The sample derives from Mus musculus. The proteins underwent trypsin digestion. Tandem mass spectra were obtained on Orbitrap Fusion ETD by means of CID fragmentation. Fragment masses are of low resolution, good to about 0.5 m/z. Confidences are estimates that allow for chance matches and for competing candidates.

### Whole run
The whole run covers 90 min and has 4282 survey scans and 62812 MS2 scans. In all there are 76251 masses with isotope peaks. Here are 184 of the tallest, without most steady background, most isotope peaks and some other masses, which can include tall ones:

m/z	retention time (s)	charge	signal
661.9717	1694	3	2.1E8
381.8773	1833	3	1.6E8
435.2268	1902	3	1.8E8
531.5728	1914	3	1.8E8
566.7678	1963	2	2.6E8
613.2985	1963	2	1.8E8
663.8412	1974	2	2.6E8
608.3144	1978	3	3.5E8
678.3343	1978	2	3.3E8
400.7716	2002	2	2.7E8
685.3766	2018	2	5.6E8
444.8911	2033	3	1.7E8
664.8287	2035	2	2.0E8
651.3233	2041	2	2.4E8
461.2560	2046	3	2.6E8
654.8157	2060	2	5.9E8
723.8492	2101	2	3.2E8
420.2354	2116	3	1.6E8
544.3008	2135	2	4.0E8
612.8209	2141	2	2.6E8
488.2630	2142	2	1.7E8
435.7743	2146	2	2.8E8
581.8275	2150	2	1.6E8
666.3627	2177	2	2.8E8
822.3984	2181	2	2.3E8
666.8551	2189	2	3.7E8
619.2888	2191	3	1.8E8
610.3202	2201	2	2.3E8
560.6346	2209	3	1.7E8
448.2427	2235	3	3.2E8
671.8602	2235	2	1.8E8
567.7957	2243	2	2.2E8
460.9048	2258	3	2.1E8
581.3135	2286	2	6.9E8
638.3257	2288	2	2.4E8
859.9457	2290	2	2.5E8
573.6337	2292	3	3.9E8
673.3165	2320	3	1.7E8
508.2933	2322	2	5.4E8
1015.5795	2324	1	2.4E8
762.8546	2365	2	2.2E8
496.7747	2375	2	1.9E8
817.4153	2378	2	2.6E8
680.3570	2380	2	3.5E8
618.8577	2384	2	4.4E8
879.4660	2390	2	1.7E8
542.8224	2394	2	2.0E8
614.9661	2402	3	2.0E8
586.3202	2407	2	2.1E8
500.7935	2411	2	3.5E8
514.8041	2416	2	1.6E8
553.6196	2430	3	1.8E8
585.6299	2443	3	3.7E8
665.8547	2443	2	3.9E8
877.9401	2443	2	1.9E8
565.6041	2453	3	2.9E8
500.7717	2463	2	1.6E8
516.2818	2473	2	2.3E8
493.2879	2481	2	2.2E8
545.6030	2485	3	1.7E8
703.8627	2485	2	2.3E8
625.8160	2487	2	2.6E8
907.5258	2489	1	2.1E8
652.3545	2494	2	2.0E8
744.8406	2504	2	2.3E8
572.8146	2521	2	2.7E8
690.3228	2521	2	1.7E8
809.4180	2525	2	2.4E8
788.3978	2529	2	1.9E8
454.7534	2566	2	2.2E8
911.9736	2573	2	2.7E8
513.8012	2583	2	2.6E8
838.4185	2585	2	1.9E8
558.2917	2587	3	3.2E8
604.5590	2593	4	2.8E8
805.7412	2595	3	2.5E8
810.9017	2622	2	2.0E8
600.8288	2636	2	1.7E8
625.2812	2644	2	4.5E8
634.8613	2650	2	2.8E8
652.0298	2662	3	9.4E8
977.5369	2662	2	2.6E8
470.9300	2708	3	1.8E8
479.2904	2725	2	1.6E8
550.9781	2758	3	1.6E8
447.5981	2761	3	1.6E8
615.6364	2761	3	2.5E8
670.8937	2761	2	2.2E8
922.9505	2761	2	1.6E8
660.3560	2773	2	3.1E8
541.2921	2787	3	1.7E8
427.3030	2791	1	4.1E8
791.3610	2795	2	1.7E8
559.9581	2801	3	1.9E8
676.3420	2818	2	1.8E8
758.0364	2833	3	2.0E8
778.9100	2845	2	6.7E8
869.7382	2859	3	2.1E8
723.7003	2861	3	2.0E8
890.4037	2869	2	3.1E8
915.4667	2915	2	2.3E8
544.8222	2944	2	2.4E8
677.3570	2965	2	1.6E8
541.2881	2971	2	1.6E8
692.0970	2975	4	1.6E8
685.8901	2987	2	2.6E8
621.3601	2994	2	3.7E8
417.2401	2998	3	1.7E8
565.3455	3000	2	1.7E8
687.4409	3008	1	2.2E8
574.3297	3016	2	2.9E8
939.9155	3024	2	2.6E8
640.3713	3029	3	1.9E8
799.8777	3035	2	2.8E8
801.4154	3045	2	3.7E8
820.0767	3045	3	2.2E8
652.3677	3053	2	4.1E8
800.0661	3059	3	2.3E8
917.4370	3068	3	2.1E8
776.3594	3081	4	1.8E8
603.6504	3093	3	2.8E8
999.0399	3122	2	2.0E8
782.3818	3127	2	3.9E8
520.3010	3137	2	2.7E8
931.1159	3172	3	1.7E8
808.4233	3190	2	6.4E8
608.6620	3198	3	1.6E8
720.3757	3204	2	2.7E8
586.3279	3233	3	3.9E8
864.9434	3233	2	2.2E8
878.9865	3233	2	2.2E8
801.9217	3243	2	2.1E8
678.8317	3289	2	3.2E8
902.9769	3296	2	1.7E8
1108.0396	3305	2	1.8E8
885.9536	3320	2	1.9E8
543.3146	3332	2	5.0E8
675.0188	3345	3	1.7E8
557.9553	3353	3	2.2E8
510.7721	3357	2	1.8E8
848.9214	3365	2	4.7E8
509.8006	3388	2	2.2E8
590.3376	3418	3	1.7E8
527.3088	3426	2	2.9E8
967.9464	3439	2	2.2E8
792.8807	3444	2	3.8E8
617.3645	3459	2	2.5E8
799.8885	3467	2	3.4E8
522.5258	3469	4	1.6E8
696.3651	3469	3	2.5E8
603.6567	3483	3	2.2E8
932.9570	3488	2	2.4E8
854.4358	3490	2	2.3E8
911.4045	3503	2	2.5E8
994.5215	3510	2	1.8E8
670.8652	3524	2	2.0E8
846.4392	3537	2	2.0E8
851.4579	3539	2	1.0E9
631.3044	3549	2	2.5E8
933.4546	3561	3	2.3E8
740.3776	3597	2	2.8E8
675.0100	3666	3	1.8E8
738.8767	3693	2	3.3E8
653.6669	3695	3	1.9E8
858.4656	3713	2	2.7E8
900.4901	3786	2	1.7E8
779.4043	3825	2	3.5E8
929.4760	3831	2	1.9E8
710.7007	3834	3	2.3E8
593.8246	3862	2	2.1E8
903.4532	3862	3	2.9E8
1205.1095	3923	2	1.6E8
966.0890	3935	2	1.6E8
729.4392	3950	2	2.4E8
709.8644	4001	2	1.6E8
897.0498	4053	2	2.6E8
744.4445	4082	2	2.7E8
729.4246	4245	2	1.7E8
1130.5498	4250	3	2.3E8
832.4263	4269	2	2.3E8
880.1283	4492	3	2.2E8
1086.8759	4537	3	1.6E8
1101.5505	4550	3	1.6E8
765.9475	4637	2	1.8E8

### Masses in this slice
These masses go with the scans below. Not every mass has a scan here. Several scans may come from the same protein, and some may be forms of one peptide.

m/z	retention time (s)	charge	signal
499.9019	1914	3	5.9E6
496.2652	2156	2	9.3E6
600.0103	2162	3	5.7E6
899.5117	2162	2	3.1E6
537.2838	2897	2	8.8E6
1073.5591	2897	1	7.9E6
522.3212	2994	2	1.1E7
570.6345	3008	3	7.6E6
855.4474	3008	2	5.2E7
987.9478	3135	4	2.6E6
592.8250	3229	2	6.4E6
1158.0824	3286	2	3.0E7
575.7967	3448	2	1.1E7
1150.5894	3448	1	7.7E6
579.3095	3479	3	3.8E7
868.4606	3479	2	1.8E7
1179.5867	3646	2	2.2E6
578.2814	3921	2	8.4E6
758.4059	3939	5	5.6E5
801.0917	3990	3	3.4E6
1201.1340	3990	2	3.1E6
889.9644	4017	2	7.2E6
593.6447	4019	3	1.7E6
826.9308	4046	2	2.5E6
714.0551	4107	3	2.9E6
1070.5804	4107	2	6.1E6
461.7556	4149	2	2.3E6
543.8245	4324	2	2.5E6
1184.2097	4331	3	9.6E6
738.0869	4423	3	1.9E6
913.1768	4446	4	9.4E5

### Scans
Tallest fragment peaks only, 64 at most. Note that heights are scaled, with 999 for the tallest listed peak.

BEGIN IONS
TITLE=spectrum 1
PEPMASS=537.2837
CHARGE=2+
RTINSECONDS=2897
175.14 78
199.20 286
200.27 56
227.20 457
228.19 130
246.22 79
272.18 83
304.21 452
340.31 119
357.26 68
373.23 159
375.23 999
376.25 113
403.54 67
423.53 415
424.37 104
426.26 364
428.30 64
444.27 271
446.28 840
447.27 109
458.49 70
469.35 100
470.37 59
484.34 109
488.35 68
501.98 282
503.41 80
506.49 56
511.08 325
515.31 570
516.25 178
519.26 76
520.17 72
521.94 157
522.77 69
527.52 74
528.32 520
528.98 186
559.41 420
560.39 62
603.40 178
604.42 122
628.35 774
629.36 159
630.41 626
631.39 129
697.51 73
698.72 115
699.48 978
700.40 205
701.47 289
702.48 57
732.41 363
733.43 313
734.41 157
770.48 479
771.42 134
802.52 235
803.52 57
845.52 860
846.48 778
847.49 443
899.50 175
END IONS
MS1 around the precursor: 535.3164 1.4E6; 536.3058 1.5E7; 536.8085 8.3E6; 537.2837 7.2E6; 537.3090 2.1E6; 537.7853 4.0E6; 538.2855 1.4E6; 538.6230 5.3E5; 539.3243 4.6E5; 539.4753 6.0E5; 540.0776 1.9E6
Possible peptides:
* [+43.0058]-DITAALAAER 0.85
Labelled peaks:
175.14 → y1
272.18 → b2
304.21 → y2
357.26 → y3-H2O
373.23 → b3
375.23 → y3
376.25 → y3 isotope
426.26 → b4-H2O
428.30 → y4-H2O
444.27 → b4
446.28 → y4
447.27 → y4 isotope
458.49 → y9++
515.31 → b5
516.25 → b5 isotope
528.32 → prec-H2O++
559.41 → y5
560.39 → y5 isotope
628.35 → b6
629.36 → b6 isotope
630.41 → y6
631.39 → y6 isotope
699.48 → b7
700.40 → b7 isotope
701.47 → y7
702.48 → y7 isotope
770.48 → b8
771.42 → b8 isotope
802.52 → y8
803.52 → y8 isotope
899.50 → b9

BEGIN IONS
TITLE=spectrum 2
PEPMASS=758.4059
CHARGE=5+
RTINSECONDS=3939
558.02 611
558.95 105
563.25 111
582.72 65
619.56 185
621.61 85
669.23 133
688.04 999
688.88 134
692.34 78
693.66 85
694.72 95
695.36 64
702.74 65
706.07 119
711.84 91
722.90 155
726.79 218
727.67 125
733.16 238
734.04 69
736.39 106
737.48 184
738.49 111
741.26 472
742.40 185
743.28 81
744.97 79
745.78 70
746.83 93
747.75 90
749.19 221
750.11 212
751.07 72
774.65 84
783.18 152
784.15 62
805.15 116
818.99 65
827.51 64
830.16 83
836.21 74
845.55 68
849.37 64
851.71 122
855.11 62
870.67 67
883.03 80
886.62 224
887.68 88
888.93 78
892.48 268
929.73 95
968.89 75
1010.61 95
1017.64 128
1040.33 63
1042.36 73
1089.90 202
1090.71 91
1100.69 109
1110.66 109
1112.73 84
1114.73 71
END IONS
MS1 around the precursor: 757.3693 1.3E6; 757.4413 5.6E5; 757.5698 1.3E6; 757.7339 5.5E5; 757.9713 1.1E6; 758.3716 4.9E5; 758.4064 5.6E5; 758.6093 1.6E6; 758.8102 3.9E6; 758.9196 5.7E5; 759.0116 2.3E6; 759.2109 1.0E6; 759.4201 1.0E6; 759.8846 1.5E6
Possible peptides:
* VYSPHVLNLTLVDLPGMTKVPVGDQPPDIEFQIR 0.90
Labelled peaks:
558.02 → y9++
563.25 → y4
619.56 → b11++
692.34 → y5
783.18 → b14++
892.48 → b8-H2O or b25+++
1017.64 → y8
1112.73 → y20++

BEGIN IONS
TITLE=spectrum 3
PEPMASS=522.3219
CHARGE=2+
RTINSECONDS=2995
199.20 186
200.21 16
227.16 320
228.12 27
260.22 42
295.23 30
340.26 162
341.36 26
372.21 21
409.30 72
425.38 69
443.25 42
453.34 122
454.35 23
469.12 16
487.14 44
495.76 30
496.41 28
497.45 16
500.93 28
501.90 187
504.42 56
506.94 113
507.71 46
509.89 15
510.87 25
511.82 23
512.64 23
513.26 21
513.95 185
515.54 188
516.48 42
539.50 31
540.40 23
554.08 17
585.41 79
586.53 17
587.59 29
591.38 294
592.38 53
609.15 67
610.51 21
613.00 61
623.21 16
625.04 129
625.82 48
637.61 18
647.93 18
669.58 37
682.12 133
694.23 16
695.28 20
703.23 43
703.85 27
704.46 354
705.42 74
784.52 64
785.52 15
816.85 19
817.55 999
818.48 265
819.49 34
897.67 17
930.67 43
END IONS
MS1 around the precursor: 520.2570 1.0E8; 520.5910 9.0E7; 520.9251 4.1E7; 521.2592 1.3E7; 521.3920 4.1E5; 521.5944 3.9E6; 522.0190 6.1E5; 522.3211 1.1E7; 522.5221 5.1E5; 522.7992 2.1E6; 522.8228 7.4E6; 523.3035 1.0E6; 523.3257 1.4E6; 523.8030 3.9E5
Possible peptides:
* ILLISEDLK 0.99
Labelled peaks:
199.20 → a2
227.16 → b2
260.22 → y2
340.26 → b3
409.30 → y7++
425.38 → a4
453.34 → b4
454.35 → b4 isotope
504.42 → y4
540.40 → b5
591.38 → y5
592.38 → y5 isotope
669.58 → b6
704.46 → y6
705.42 → y6 isotope
784.52 → b7
785.52 → b7 isotope
817.55 → y7
818.48 → y7 isotope
930.67 → y8

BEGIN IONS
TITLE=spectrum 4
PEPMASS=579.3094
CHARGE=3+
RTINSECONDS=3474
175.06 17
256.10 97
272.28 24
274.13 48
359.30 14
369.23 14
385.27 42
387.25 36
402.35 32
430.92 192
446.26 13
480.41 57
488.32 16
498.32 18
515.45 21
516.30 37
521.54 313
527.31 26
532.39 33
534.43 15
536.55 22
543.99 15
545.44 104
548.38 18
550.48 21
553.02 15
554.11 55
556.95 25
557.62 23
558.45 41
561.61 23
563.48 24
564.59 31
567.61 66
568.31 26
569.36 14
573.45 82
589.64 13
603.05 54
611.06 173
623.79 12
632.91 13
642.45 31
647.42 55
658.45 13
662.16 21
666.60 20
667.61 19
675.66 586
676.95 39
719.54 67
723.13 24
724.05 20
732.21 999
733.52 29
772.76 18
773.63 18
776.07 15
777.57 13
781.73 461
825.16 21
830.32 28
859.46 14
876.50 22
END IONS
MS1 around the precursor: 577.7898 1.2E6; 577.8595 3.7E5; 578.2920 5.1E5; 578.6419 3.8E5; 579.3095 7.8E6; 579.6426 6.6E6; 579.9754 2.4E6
Possible peptides:
* SSVLENFVGRDFLPR 0.99
Labelled peaks:
256.10 → b3-H2O
272.28 → y2
274.13 → b3
385.27 → y3
387.25 → b4
430.92 → y7++
480.41 → y8++
516.30 → b5
521.54 → y13+++
532.39 → y4
545.44 → b10++
573.45 → prec-H2O+++
611.06 → y10++
647.42 → y5
675.66 → y11++
732.21 → y12++
781.73 → y13++ or b14++
825.16 → y14++
876.50 → b8

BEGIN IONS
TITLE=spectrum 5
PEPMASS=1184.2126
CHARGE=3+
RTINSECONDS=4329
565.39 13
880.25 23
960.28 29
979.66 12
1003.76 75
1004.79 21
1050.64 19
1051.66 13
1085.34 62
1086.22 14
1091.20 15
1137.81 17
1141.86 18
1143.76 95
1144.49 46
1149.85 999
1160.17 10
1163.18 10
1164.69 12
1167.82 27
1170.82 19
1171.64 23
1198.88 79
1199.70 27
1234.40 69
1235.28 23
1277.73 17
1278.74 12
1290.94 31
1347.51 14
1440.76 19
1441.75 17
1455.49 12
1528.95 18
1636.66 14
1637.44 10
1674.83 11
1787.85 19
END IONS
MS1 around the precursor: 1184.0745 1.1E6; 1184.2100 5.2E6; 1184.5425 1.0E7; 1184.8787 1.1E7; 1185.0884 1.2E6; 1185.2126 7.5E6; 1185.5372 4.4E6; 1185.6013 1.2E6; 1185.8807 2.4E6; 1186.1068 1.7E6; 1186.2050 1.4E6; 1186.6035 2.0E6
Possible peptides:
* EFIFSELLANLYSC[+57.0215]GDQNTLM[+57.0215]EESAEQAQR 0.15
* EFIFSELLANLYSC[+57.0215]GDQNTLMEE[+57.0215]SAEQAQR 0.05
* EFIFSELLANLYSC[+57.0215]GDQNTLMEESAE[+57.0215]QAQR 0.05
* EFIFSELLANLYSC[+57.0215]GDQNTLME[+57.0215]ESAEQAQR 0.05
Labelled peaks for the leading candidate:
1149.85 → b20-H2O++

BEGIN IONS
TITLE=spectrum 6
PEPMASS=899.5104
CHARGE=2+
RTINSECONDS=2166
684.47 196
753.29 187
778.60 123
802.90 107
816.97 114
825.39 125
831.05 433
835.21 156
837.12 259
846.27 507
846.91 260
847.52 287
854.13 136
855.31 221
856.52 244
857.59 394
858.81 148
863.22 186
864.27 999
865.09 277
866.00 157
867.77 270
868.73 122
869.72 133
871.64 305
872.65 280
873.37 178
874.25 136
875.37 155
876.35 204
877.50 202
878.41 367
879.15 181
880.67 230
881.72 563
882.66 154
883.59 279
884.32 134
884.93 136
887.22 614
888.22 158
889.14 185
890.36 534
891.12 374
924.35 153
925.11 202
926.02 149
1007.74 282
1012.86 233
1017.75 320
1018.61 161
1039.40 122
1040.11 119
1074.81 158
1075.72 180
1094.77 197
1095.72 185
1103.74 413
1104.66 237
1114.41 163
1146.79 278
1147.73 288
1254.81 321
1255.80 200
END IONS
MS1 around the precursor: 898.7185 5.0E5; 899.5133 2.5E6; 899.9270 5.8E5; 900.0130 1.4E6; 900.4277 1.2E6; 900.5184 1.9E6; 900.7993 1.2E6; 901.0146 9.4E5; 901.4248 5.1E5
Possible peptides:
* ELTSIC[+57.0215]SPIISKPKPK 0.90
Labelled peaks:
684.47 → y6
835.21 → y15++
890.36 → prec-H2O++
1007.74 → y9
1094.77 → y10
1254.81 → y11
1255.80 → y11 isotope

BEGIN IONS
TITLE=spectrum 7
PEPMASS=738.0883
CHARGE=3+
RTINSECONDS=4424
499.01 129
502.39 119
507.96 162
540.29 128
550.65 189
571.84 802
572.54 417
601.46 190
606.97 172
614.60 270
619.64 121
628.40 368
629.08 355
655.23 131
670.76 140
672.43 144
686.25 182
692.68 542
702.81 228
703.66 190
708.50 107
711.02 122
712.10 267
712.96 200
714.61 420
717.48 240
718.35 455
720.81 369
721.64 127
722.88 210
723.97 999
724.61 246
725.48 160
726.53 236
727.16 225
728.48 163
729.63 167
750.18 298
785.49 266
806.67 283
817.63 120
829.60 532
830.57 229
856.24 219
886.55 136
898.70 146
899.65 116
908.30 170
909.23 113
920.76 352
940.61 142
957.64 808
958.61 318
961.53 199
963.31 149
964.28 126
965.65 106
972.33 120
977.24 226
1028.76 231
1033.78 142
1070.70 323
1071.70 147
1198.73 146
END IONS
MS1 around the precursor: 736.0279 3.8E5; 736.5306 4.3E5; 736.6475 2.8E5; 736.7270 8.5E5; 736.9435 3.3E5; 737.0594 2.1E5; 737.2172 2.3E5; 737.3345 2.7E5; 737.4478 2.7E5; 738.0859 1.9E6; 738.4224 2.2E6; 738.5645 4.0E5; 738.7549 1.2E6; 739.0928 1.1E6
Possible peptides:
* [+43.0058]-LLQHHITQQLQDIVEILK 0.80
Labelled peaks:
502.39 → y4
507.96 → b8++
571.84 → b9++
601.46 → y5
628.40 → b10++
672.43 → b5
692.68 → b11++
714.61 → y6 or y12++
750.18 → b12++
785.49 → b6
806.67 → b13++
829.60 → y7
830.57 → y7 isotope
856.24 → b14++
886.55 → b7
908.30 → y15++
920.76 → b15++
940.61 → y8-NH3
957.64 → y8
958.61 → y8 isotope
972.33 → y16++
977.24 → b16++
1028.76 → y17++
1033.78 → b17++
1070.70 → y9
1071.70 → y9 isotope
1198.73 → y10

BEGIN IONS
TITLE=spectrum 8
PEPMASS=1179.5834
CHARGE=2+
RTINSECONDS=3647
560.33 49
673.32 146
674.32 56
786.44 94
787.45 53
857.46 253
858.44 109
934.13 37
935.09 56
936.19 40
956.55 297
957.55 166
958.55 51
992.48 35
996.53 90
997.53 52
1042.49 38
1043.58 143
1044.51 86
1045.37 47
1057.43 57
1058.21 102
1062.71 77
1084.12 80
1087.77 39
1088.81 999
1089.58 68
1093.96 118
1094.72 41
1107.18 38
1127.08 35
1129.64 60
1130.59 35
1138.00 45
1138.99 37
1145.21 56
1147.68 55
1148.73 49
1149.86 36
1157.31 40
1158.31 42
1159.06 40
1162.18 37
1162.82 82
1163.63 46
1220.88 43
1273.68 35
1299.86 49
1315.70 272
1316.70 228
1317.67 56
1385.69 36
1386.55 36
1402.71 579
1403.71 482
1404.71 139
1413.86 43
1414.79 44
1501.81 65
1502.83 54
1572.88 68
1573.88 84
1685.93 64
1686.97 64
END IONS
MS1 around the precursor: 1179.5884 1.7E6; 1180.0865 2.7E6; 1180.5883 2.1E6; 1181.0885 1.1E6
Possible peptides:
* [+43.0058]-ENC[+57.0215]LILAVSPANSDLANSDALK 0.40
Labelled peaks:
560.33 → b4
673.32 → b5
674.32 → b5 isotope
786.44 → b6
787.45 → b6 isotope
857.46 → b7
858.44 → b7 isotope
956.55 → b8
957.55 → b8 isotope
1043.58 → b9
1044.51 → b9 isotope
1093.96 → y21++
1129.64 → y11-H2O
1147.68 → y11
1148.73 → y11 isotope
1315.70 → y13
1316.70 → y13 isotope
1385.69 → y14-NH3
1386.55 → y14-NH3 isotope
1402.71 → y14
1403.71 → y14 isotope
1501.81 → y15
1502.83 → y15 isotope
1572.88 → y16
1685.93 → y17
1686.97 → y17 isotope

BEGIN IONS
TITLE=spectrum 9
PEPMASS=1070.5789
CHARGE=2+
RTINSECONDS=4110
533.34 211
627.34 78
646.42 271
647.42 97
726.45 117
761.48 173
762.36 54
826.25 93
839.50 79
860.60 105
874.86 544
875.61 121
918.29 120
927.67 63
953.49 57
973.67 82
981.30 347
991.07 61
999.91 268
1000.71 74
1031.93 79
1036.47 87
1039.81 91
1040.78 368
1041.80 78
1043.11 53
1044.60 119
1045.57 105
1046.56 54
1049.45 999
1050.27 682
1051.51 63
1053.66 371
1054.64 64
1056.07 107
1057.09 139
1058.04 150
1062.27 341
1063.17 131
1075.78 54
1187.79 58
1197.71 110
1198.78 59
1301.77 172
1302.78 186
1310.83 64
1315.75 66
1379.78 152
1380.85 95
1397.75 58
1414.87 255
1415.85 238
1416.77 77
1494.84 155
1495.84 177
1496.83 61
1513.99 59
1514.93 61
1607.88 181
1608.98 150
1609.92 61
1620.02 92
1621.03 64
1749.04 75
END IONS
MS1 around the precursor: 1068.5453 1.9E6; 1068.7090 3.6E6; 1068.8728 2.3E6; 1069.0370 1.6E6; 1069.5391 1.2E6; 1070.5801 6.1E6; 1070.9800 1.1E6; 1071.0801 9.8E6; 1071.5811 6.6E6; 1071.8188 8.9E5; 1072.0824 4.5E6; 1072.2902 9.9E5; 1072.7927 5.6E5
Possible peptides:
* [+43.0058]-VYSPHVLNLTLVDLPGMTK 0.85
Labelled peaks:
533.34 → y5
627.34 → b5
646.42 → y6
647.42 → y6 isotope
726.45 → b6
761.48 → y7
762.36 → y7 isotope
826.25 → y15++
839.50 → b7
860.60 → y8
874.86 → y16++
918.29 → y17++
953.49 → b8
973.67 → y9
999.91 → y18++
1187.79 → y11
1301.77 → y12
1379.78 → b12
1380.85 → b12 isotope
1397.75 → y13-NH3
1414.87 → y13
1415.85 → y13 isotope
1494.84 → b13
1495.84 → y14-H2O
1513.99 → y14
1514.93 → y14 isotope
1607.88 → b14
1608.98 → b14 isotope

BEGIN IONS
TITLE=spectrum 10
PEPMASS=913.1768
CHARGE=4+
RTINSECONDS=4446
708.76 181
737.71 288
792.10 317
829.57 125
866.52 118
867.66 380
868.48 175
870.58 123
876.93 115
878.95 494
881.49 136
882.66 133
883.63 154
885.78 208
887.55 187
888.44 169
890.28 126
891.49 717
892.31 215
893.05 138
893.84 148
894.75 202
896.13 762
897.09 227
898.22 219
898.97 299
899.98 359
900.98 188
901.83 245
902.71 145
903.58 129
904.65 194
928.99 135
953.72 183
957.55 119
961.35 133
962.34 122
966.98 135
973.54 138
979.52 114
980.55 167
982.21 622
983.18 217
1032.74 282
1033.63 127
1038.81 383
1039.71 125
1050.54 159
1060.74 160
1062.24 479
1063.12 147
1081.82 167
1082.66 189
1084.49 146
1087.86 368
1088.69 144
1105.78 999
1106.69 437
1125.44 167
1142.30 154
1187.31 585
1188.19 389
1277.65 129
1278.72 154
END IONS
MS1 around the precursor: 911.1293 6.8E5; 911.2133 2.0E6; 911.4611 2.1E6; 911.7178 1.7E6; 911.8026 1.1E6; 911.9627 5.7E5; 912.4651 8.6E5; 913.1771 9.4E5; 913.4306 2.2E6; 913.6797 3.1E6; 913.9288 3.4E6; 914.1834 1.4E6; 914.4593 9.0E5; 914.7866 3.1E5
Possible peptides:
* EFIFSELLANLYSC[+57.0215]GDQNTLMEESAEQAQRR 0.90
Labelled peaks:
792.10 → y20+++
866.52 → b7
867.66 → y22+++
891.49 → y23+++
896.13 → y15++
953.72 → y16++
979.52 → b8
982.21 → y17++
1038.81 → y27+++
1050.54 → b9
1062.24 → y18++
1087.86 → y28+++
1105.78 → y19++
1187.31 → y20++
1277.65 → b11

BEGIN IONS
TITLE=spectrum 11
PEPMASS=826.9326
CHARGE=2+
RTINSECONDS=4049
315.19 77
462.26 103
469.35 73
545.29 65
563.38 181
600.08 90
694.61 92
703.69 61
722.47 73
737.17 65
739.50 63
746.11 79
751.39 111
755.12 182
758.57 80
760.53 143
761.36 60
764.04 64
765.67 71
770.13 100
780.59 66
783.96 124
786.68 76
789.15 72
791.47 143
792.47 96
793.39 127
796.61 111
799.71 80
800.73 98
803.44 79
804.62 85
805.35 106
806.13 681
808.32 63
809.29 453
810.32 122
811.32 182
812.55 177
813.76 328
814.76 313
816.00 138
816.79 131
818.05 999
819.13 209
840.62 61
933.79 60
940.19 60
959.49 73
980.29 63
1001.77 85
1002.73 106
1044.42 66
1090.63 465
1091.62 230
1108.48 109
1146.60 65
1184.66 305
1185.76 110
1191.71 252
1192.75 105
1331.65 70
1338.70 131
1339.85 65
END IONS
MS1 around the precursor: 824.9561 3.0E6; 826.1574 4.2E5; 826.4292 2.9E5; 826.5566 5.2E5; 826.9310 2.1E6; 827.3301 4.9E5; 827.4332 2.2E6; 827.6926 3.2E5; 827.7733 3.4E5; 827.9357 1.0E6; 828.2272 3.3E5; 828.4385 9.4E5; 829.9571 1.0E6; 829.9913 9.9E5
Possible peptides:
* [+43.0058]-TGLFTPDLAFEATVK 0.35
Labelled peaks:
315.19 → b3
462.26 → b4
545.29 → b5-H2O
563.38 → b5
694.61 → y6
755.12 → y14++
818.05 → prec-H2O++
959.49 → b9
1090.63 → y10
1091.62 → y10 isotope
1191.71 → y11
1192.75 → y11 isotope
1338.70 → y12
1339.85 → y12 isotope

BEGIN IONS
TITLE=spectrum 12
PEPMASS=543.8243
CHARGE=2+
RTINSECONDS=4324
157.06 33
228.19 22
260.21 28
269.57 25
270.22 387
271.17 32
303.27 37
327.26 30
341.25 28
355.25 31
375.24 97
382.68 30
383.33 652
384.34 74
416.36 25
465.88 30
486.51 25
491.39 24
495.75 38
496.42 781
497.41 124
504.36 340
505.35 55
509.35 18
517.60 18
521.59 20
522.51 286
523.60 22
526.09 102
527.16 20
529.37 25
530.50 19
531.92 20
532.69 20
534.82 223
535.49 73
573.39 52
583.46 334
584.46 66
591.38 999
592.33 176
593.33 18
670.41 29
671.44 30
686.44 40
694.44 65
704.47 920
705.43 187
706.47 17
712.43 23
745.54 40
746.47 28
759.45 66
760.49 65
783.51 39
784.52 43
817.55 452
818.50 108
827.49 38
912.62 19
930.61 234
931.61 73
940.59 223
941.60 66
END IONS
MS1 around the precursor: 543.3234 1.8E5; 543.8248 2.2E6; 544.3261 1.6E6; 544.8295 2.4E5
Against scan 3, this peptide measures about 43.00 Da heavier. Shared peaks include that scan's y2, y4, y5, y6, y7 and y8. Shifted by that mass: that scan's b2 to 270.22, b3 to 383.33, b4 to 496.42, b5 to 583.46, b6 to 712.43.
Possible peptides:
* [+43.0058]-ILLISEDLK 0.90
Labelled peaks:
157.06 → b1
260.21 → y2
270.22 → b2
355.25 → a3
375.24 → y3
383.33 → b3
384.34 → b3 isotope
465.88 → y8++
496.42 → b4
497.41 → b4 isotope
504.36 → y4
505.35 → y4 isotope
534.82 → prec-H2O++
573.39 → y5-H2O
583.46 → b5
584.46 → b5 isotope
591.38 → y5
592.33 → y5 isotope
686.44 → y6-H2O
694.44 → b6-H2O
704.47 → y6
705.43 → y6 isotope
712.43 → b6
817.55 → y7
818.50 → y7 isotope
827.49 → b7
930.61 → y8
931.61 → y8 isotope
940.59 → b8
941.60 → b8 isotope

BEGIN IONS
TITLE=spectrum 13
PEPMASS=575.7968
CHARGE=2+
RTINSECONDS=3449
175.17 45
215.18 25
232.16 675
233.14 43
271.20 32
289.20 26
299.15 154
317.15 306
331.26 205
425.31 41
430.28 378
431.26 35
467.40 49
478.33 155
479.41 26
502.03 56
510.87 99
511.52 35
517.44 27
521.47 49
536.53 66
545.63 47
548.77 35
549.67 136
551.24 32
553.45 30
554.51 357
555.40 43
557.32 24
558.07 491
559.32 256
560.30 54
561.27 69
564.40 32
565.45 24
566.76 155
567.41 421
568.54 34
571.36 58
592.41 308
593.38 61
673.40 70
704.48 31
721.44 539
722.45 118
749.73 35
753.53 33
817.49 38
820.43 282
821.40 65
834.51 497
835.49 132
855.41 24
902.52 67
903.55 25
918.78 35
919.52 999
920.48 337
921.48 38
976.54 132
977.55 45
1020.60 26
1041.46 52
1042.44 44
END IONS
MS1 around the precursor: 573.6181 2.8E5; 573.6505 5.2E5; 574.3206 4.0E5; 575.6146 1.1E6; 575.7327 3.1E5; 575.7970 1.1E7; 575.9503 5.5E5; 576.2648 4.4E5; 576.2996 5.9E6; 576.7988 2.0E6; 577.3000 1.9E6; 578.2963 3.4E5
Possible peptides:
* [+43.0058]-SSVLENFVGR 0.90
Labelled peaks:
175.17 → y1
215.18 → y2-NH3
232.16 → y2
289.20 → a3
299.15 → b3-H2O
317.15 → b3
331.26 → y3
430.28 → b4
431.26 → b4 isotope
467.40 → y8++
478.33 → y4
479.41 → y4 isotope
510.87 → y9++
559.32 → b5
560.30 → b5 isotope
566.76 → prec-H2O++
592.41 → y5
593.38 → y5 isotope
673.40 → b6
704.48 → y6-NH3
721.44 → y6
722.45 → y6 isotope
817.49 → y7-NH3
820.43 → b7
821.40 → b7 isotope
834.51 → y7
835.49 → y7 isotope
902.52 → b8-NH3
903.55 → b8-NH3 isotope
919.52 → b8
920.48 → b8 isotope
976.54 → b9
977.55 → b9 isotope
1020.60 → y9

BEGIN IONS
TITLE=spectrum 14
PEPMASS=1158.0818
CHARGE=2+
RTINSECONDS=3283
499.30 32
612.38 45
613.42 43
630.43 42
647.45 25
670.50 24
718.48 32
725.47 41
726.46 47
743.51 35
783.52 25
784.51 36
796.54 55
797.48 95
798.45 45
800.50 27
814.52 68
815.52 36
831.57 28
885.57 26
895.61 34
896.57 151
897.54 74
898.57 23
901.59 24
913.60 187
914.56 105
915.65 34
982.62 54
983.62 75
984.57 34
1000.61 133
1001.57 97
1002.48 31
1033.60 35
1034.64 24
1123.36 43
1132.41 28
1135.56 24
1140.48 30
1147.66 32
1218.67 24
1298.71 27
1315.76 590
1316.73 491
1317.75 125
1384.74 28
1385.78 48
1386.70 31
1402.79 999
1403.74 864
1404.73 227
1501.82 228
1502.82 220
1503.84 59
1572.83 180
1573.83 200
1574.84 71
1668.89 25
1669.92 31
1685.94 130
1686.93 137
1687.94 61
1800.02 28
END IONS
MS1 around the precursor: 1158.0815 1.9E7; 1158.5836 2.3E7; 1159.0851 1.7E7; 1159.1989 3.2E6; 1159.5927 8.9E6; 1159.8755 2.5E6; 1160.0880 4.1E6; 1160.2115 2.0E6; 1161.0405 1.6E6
Possible peptides:
* ENC[+57.0215]LILAVSPANSDLANSDALK 0.99
Labelled peaks:
499.30 → b4-H2O
612.38 → b5-H2O
647.45 → y6
718.48 → y7
725.47 → b6-H2O
726.46 → b6-NH3
743.51 → b6
796.54 → b7-H2O
797.48 → b7-NH3
798.45 → b7-NH3 isotope
831.57 → y8
885.57 → a8
895.61 → b8-H2O
896.57 → b8-NH3
897.54 → b8-NH3 isotope
913.60 → b8
914.56 → b8 isotope
982.62 → b9-H2O
983.62 → b9-NH3
984.57 → b9-NH3 isotope
1000.61 → b9
1001.57 → b9 isotope
1033.60 → y10
1034.64 → y10 isotope
1147.66 → y11
1218.67 → y12
1298.71 → y13-NH3
1315.76 → y13
1316.73 → y13 isotope
1384.74 → y14-H2O
1385.78 → y14-NH3
1386.70 → y14-NH3 isotope
1402.79 → y14
1403.74 → y14 isotope
1501.82 → y15
1502.82 → y15 isotope
1572.83 → y16
1573.83 → y16 isotope
1685.94 → y17
1686.93 → y17 isotope

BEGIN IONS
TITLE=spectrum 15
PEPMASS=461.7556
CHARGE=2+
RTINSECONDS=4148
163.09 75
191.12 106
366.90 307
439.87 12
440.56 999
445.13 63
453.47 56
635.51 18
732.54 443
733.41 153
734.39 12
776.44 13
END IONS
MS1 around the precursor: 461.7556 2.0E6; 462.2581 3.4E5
Possible peptides:
* [+43.0058]-FPFELVK 0.60
* [+43.0058]-FPFEIVK 0.25
Labelled peaks for the leading candidate:
163.09 → a1
191.12 → b1
366.90 → y6++
732.54 → y6
733.41 → y6 isotope
776.44 → b6

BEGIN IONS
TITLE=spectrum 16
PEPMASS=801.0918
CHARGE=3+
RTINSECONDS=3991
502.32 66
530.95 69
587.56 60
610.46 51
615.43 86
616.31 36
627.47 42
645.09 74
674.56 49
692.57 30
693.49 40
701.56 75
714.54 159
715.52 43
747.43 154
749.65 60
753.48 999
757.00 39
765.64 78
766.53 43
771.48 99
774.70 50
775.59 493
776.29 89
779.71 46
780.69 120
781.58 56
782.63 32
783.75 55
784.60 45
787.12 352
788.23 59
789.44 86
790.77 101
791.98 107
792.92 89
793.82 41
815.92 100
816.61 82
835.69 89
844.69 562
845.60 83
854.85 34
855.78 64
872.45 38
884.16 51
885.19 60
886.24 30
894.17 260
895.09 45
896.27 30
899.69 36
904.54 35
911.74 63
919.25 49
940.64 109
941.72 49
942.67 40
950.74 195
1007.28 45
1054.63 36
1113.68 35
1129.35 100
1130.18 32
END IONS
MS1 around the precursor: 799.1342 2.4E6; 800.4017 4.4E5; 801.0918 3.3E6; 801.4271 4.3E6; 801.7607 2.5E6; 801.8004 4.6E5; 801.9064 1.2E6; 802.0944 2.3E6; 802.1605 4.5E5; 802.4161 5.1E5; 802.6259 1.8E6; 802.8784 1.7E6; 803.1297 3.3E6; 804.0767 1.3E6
Possible peptides:
* [+43.0058]-TPFLLVGTQIDLRDDPSTIEK 0.85
Labelled peaks:
502.32 → b4
615.43 → b5
616.31 → b5 isotope
674.56 → y6
701.56 → y12++
714.54 → b6
715.52 → b6 isotope
753.48 → y20+++ or b7-H2O
771.48 → b7
789.44 → y7
815.92 → y14++
835.69 → y15-H2O++
844.69 → y15++
872.45 → b8
894.17 → y16++
950.74 → y17++
1113.68 → b10
1129.35 → y20++

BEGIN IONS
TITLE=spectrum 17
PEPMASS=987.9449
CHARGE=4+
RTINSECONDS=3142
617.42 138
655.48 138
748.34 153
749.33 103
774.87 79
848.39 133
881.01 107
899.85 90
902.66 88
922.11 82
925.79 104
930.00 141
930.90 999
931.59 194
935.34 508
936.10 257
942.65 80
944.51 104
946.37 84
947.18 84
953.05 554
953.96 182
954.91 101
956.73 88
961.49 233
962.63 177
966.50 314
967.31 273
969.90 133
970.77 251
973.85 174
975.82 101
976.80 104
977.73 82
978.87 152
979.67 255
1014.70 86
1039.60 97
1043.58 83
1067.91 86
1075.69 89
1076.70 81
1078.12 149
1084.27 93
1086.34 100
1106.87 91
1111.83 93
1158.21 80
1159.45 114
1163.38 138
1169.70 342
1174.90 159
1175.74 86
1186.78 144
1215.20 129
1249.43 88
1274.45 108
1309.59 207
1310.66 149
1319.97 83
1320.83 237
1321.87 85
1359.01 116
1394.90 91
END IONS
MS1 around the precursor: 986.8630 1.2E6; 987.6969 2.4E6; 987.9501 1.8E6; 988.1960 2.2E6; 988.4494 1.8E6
Possible peptides:
* [+43.0058]-AAEEPQQQKQEPLGSDSEGVNC[+57.0215]LAYDEAIMAQQDR 0.35
Labelled peaks:
617.42 → y5
748.34 → y6
1169.70 → y31+++
1186.78 → y21++
1215.20 → y22++

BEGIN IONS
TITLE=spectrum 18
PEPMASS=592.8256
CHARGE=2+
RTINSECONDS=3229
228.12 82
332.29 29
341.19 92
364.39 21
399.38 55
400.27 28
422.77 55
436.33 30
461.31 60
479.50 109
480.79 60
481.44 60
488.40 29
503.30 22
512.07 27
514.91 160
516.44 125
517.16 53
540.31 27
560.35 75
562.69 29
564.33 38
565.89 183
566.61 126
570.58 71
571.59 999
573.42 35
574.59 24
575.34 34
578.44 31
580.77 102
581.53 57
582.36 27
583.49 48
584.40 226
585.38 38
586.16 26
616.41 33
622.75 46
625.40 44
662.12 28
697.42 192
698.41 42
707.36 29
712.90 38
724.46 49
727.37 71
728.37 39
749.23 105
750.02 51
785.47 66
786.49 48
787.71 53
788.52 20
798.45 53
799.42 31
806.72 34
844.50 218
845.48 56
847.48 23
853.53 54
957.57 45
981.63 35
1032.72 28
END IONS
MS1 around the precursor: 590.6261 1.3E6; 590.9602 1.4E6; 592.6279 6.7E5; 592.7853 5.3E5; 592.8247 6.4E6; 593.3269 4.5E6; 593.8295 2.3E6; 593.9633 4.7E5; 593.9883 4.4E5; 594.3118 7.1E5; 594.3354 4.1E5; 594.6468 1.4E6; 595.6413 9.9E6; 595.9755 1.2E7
Possible peptides:
* [+43.0058]-LALFHVEQGK 0.85
Labelled peaks:
228.12 → b2
332.29 → y3
341.19 → b3
461.31 → y4
479.50 → y8++
488.40 → b4
514.91 → y9++
560.35 → y5
625.40 → b5
697.42 → y6
698.41 → y6 isotope
724.46 → b6
844.50 → y7
845.48 → y7 isotope
853.53 → b7
957.57 → y8
981.63 → b8

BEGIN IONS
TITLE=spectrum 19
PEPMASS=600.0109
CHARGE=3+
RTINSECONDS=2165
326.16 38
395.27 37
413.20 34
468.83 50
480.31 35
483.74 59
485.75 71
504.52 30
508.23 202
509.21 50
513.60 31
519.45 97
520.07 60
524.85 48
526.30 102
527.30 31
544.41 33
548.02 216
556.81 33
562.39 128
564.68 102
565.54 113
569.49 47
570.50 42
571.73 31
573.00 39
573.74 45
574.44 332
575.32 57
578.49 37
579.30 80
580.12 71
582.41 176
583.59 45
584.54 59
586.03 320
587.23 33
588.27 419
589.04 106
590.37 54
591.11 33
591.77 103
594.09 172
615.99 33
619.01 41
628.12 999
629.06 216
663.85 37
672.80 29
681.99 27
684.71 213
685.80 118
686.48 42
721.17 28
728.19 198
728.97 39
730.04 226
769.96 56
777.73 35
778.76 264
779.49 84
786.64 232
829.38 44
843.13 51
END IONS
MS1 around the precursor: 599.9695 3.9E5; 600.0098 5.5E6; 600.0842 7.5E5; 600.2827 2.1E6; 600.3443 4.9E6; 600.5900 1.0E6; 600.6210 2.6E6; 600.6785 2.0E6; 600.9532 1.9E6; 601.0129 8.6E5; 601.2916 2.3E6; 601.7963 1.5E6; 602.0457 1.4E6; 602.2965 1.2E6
Possible peptides:
* ELTSIC[+57.0215]SPIISKPKPK 0.99
Labelled peaks:
519.45 → y14+++ or b14+++
526.30 → b5-H2O
527.30 → b5-H2O isotope
544.41 → b5
548.02 → y10++
594.09 → prec-H2O+++
628.12 → y11++
684.71 → y12++ or y6
728.19 → y13++
778.76 → y14++
779.49 → y7-H2O

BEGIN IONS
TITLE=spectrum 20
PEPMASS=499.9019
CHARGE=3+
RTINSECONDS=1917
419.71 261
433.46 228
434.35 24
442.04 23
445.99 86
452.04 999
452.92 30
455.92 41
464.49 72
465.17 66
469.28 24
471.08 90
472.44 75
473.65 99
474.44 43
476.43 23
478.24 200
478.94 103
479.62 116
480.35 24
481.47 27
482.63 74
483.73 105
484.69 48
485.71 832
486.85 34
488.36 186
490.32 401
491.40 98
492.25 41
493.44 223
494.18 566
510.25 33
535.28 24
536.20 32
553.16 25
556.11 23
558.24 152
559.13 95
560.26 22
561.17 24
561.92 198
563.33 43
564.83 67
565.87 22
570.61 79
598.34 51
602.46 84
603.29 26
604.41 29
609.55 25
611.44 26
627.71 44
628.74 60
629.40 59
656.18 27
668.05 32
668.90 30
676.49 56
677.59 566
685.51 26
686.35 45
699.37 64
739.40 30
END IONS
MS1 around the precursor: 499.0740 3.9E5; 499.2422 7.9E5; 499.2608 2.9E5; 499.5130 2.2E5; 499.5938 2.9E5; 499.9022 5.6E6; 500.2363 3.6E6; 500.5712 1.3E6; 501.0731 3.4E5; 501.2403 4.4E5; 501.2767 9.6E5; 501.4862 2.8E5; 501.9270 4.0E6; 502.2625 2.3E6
Possible peptides:
* [+43.0058]-TPHC[+57.0215]FLTGHGAEK 0.80
Labelled peaks:
419.71 → y11+++
452.04 → y12+++
494.18 → prec-H2O+++
598.34 → y6
677.59 → y12++
686.35 → b5
699.37 → y7

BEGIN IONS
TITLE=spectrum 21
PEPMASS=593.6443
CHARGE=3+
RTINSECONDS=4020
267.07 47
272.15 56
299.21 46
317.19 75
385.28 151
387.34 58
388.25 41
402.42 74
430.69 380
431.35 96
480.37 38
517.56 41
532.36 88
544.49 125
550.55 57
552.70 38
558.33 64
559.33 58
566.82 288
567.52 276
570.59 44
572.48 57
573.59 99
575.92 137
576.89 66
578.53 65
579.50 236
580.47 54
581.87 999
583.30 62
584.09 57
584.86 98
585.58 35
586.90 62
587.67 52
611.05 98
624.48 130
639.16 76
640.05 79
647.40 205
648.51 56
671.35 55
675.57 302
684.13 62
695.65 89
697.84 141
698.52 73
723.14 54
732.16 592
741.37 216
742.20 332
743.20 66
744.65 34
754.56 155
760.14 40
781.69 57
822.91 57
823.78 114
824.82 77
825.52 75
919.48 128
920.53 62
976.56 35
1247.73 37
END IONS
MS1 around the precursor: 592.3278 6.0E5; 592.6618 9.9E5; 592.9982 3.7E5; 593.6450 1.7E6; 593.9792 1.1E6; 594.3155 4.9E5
Relative to scan 4, the neutral mass is about 43.00 Da heavier. Recurring here: that scan's y2, y3, y4, y5, y7++, y10++, y11++ and y12++. Moved by the same mass, divided by the ion's charge: scan 4's b3 to 317.19, b8 to 919.48, b10++ to 566.82.
Possible peptides:
* [+43.0058]-SSVLENFVGRDFLPR 0.90
Labelled peaks:
272.15 → y2
299.21 → b3-H2O
317.19 → b3
385.28 → y3
430.69 → y7++
532.36 → y4
566.82 → b10++
611.05 → y10++
624.48 → b11++
647.40 → y5
648.51 → y5 isotope
675.57 → y11++
697.84 → b12++
732.16 → y12++
754.56 → b13++
781.69 → y13++
919.48 → b8
920.53 → b8 isotope
976.56 → b9
1247.73 → b11

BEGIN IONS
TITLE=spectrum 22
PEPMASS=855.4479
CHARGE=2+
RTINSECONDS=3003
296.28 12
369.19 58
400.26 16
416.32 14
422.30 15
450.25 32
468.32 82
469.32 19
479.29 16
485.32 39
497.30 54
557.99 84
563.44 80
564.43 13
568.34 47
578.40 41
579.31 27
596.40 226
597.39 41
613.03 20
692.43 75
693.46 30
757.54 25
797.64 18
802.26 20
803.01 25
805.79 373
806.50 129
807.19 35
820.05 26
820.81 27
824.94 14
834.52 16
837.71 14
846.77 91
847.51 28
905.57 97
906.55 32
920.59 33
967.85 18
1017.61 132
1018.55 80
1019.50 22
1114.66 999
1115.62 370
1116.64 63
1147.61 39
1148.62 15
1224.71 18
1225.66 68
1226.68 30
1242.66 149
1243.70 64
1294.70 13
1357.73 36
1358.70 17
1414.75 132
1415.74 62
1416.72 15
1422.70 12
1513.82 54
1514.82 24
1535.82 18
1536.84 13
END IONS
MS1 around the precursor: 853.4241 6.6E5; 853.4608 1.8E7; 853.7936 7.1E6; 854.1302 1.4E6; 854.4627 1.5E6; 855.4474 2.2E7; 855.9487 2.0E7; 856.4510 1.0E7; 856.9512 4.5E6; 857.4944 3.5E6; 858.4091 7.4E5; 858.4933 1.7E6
Compared with scan 2, this peptide measures about 2078.11 Da lighter. Shared peaks include scan 2's y4, y5, y8 and y9++.
Possible peptides:
* VPVGDQPPDIEFQIR 0.99
Labelled peaks:
296.28 → b3
416.32 → y3
450.25 → b5-H2O
468.32 → b5
469.32 → b5 isotope
557.99 → y9++
563.44 → y4
564.43 → y4 isotope
568.34 → a6
578.40 → b6-H2O
596.40 → b6
597.39 → b6 isotope
613.03 → y10-H2O++
692.43 → y5
693.46 → b7
757.54 → y13++
805.79 → y14++
846.77 → prec-H2O++
905.57 → b9
906.55 → b9 isotope
920.59 → y7
1017.61 → y8
1018.55 → b10
1019.50 → b10 isotope
1114.66 → y9
1115.62 → y9 isotope
1147.61 → b11
1148.62 → b11 isotope
1224.71 → y10-H2O
1225.66 → y10-NH3
1226.68 → y10-NH3 isotope
1242.66 → y10
1243.70 → y10 isotope
1294.70 → b12
1357.73 → y11
1358.70 → y11 isotope
1414.75 → y12
1415.74 → y12 isotope
1513.82 → y13
1514.82 → y13 isotope
1535.82 → b14
1536.84 → b14 isotope

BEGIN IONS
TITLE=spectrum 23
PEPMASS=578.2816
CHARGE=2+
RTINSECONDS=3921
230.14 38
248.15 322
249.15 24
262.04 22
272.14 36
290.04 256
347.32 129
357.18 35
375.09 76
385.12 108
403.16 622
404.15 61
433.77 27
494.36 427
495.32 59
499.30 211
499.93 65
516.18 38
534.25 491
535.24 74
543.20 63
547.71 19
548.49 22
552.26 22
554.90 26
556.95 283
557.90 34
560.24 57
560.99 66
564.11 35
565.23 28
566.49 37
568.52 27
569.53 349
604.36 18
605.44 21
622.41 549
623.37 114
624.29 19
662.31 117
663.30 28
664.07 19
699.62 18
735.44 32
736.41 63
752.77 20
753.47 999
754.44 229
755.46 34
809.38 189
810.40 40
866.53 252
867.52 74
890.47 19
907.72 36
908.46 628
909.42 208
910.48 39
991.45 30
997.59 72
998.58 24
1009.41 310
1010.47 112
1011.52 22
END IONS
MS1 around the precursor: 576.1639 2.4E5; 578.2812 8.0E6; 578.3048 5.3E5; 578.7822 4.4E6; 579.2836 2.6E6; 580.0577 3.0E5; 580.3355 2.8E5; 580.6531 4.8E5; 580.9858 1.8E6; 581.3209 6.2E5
Possible peptides:
* [+43.0058]-DMLMQFVTK 0.90
Labelled peaks:
230.14 → y2-H2O
248.15 → y2
262.04 → a2
272.14 → b2-H2O
290.04 → b2
347.32 → y3
385.12 → b3-H2O
403.16 → b3
404.15 → b3 isotope
433.77 → y7++
494.36 → y4
495.32 → y4 isotope
499.30 → y8++
516.18 → b4-H2O
534.25 → b4
535.24 → b4 isotope
569.53 → prec-H2O++
604.36 → y5-H2O
605.44 → y5-NH3
622.41 → y5
623.37 → y5 isotope
662.31 → b5
663.30 → b5 isotope
735.44 → y6-H2O
736.41 → y6-NH3
753.47 → y6
754.44 → y6 isotope
809.38 → b6
810.40 → b6 isotope
866.53 → y7
867.52 → y7 isotope
890.47 → b7-H2O
908.46 → b7
909.42 → b7 isotope
991.45 → b8-H2O
997.59 → y8
998.58 → y8 isotope
1009.41 → b8
1010.47 → b8 isotope

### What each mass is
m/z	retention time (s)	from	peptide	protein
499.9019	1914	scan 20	[+43.0058]-TPHC[+57.0215]FLTGHGAEK (uncertain)	Asrgl1, if the peptide is right
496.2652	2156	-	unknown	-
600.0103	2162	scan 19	ELTSIC[+57.0215]SPIISKPKPK	Hspa4
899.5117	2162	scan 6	ELTSIC[+57.0215]SPIISKPKPK	Hspa4
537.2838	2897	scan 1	[+43.0058]-DITAALAAER	Dnm1
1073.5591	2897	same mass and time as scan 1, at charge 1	[+43.0058]-DITAALAAER	Dnm1
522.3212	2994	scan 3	ILLISEDLK	Ppid
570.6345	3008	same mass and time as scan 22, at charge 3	VPVGDQPPDIEFQIR	Dnm1
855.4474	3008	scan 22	VPVGDQPPDIEFQIR	Dnm1
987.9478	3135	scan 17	[+43.0058]-AAEEPQQQKQEPLGSDSEGVNC[+57.0215]LAYDEAIMAQQDR (only a guess)	Otub1, if the peptide is right
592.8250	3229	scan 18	[+43.0058]-LALFHVEQGK	Asrgl1
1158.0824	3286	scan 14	ENC[+57.0215]LILAVSPANSDLANSDALK	Dnm1
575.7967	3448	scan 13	[+43.0058]-SSVLENFVGR	Dnm1 (or a close relative)
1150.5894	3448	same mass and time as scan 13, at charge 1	[+43.0058]-SSVLENFVGR	Dnm1 (or a close relative)
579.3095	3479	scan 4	SSVLENFVGRDFLPR	Dnm1 (or a close relative)
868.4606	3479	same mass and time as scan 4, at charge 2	SSVLENFVGRDFLPR	Dnm1 (or a close relative)
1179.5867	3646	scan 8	[+43.0058]-ENC[+57.0215]LILAVSPANSDLANSDALK (only a guess)	Dnm1, if the peptide is right
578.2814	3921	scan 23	[+43.0058]-DMLMQFVTK	Dnm1
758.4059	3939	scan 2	VYSPHVLNLTLVDLPGMTKVPVGDQPPDIEFQIR	Dnm1
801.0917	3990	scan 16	[+43.0058]-TPFLLVGTQIDLRDDPSTIEK	Cdc42
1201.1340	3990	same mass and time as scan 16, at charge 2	[+43.0058]-TPFLLVGTQIDLRDDPSTIEK	Cdc42
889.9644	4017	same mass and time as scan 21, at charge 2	[+43.0058]-SSVLENFVGRDFLPR	Dnm1 (or a close relative)
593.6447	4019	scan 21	[+43.0058]-SSVLENFVGRDFLPR	Dnm1 (or a close relative)
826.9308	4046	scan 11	[+43.0058]-TGLFTPDLAFEATVK (only a guess)	a variant or close relative of Dnm1, if the peptide is right
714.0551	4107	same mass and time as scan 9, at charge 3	[+43.0058]-VYSPHVLNLTLVDLPGMTK	Dnm1
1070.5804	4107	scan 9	[+43.0058]-VYSPHVLNLTLVDLPGMTK	Dnm1
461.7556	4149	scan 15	[+43.0058]-FPFELVK (I or L uncertain)	Dnm1 (or a close relative)
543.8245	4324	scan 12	[+43.0058]-ILLISEDLK	Ppid
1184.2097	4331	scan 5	EFIFSELLANLYSC[+57.0215]GDQNTLM[+57.0215]EESAEQAQR (only a guess)	Dnm1, if the peptide is right
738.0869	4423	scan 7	[+43.0058]-LLQHHITQQLQDIVEILK (uncertain)	Ppm1h, if the peptide is right
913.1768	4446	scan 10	EFIFSELLANLYSC[+57.0215]GDQNTLMEESAEQAQRR	Dnm1

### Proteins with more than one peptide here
- Scans 1, 2, 4, 9, 10, 13, 14, 15, 21, 22 and 23: 10 peptides of Dynamin-1 (Dnm1, P39053). These scans cover residues 45-59, 124-188, 247-256, 370-376 and 695-725 of its 867 residues. 3 of the peptides could also come from a close relative. Scans 5, 8 and 11 may belong here too.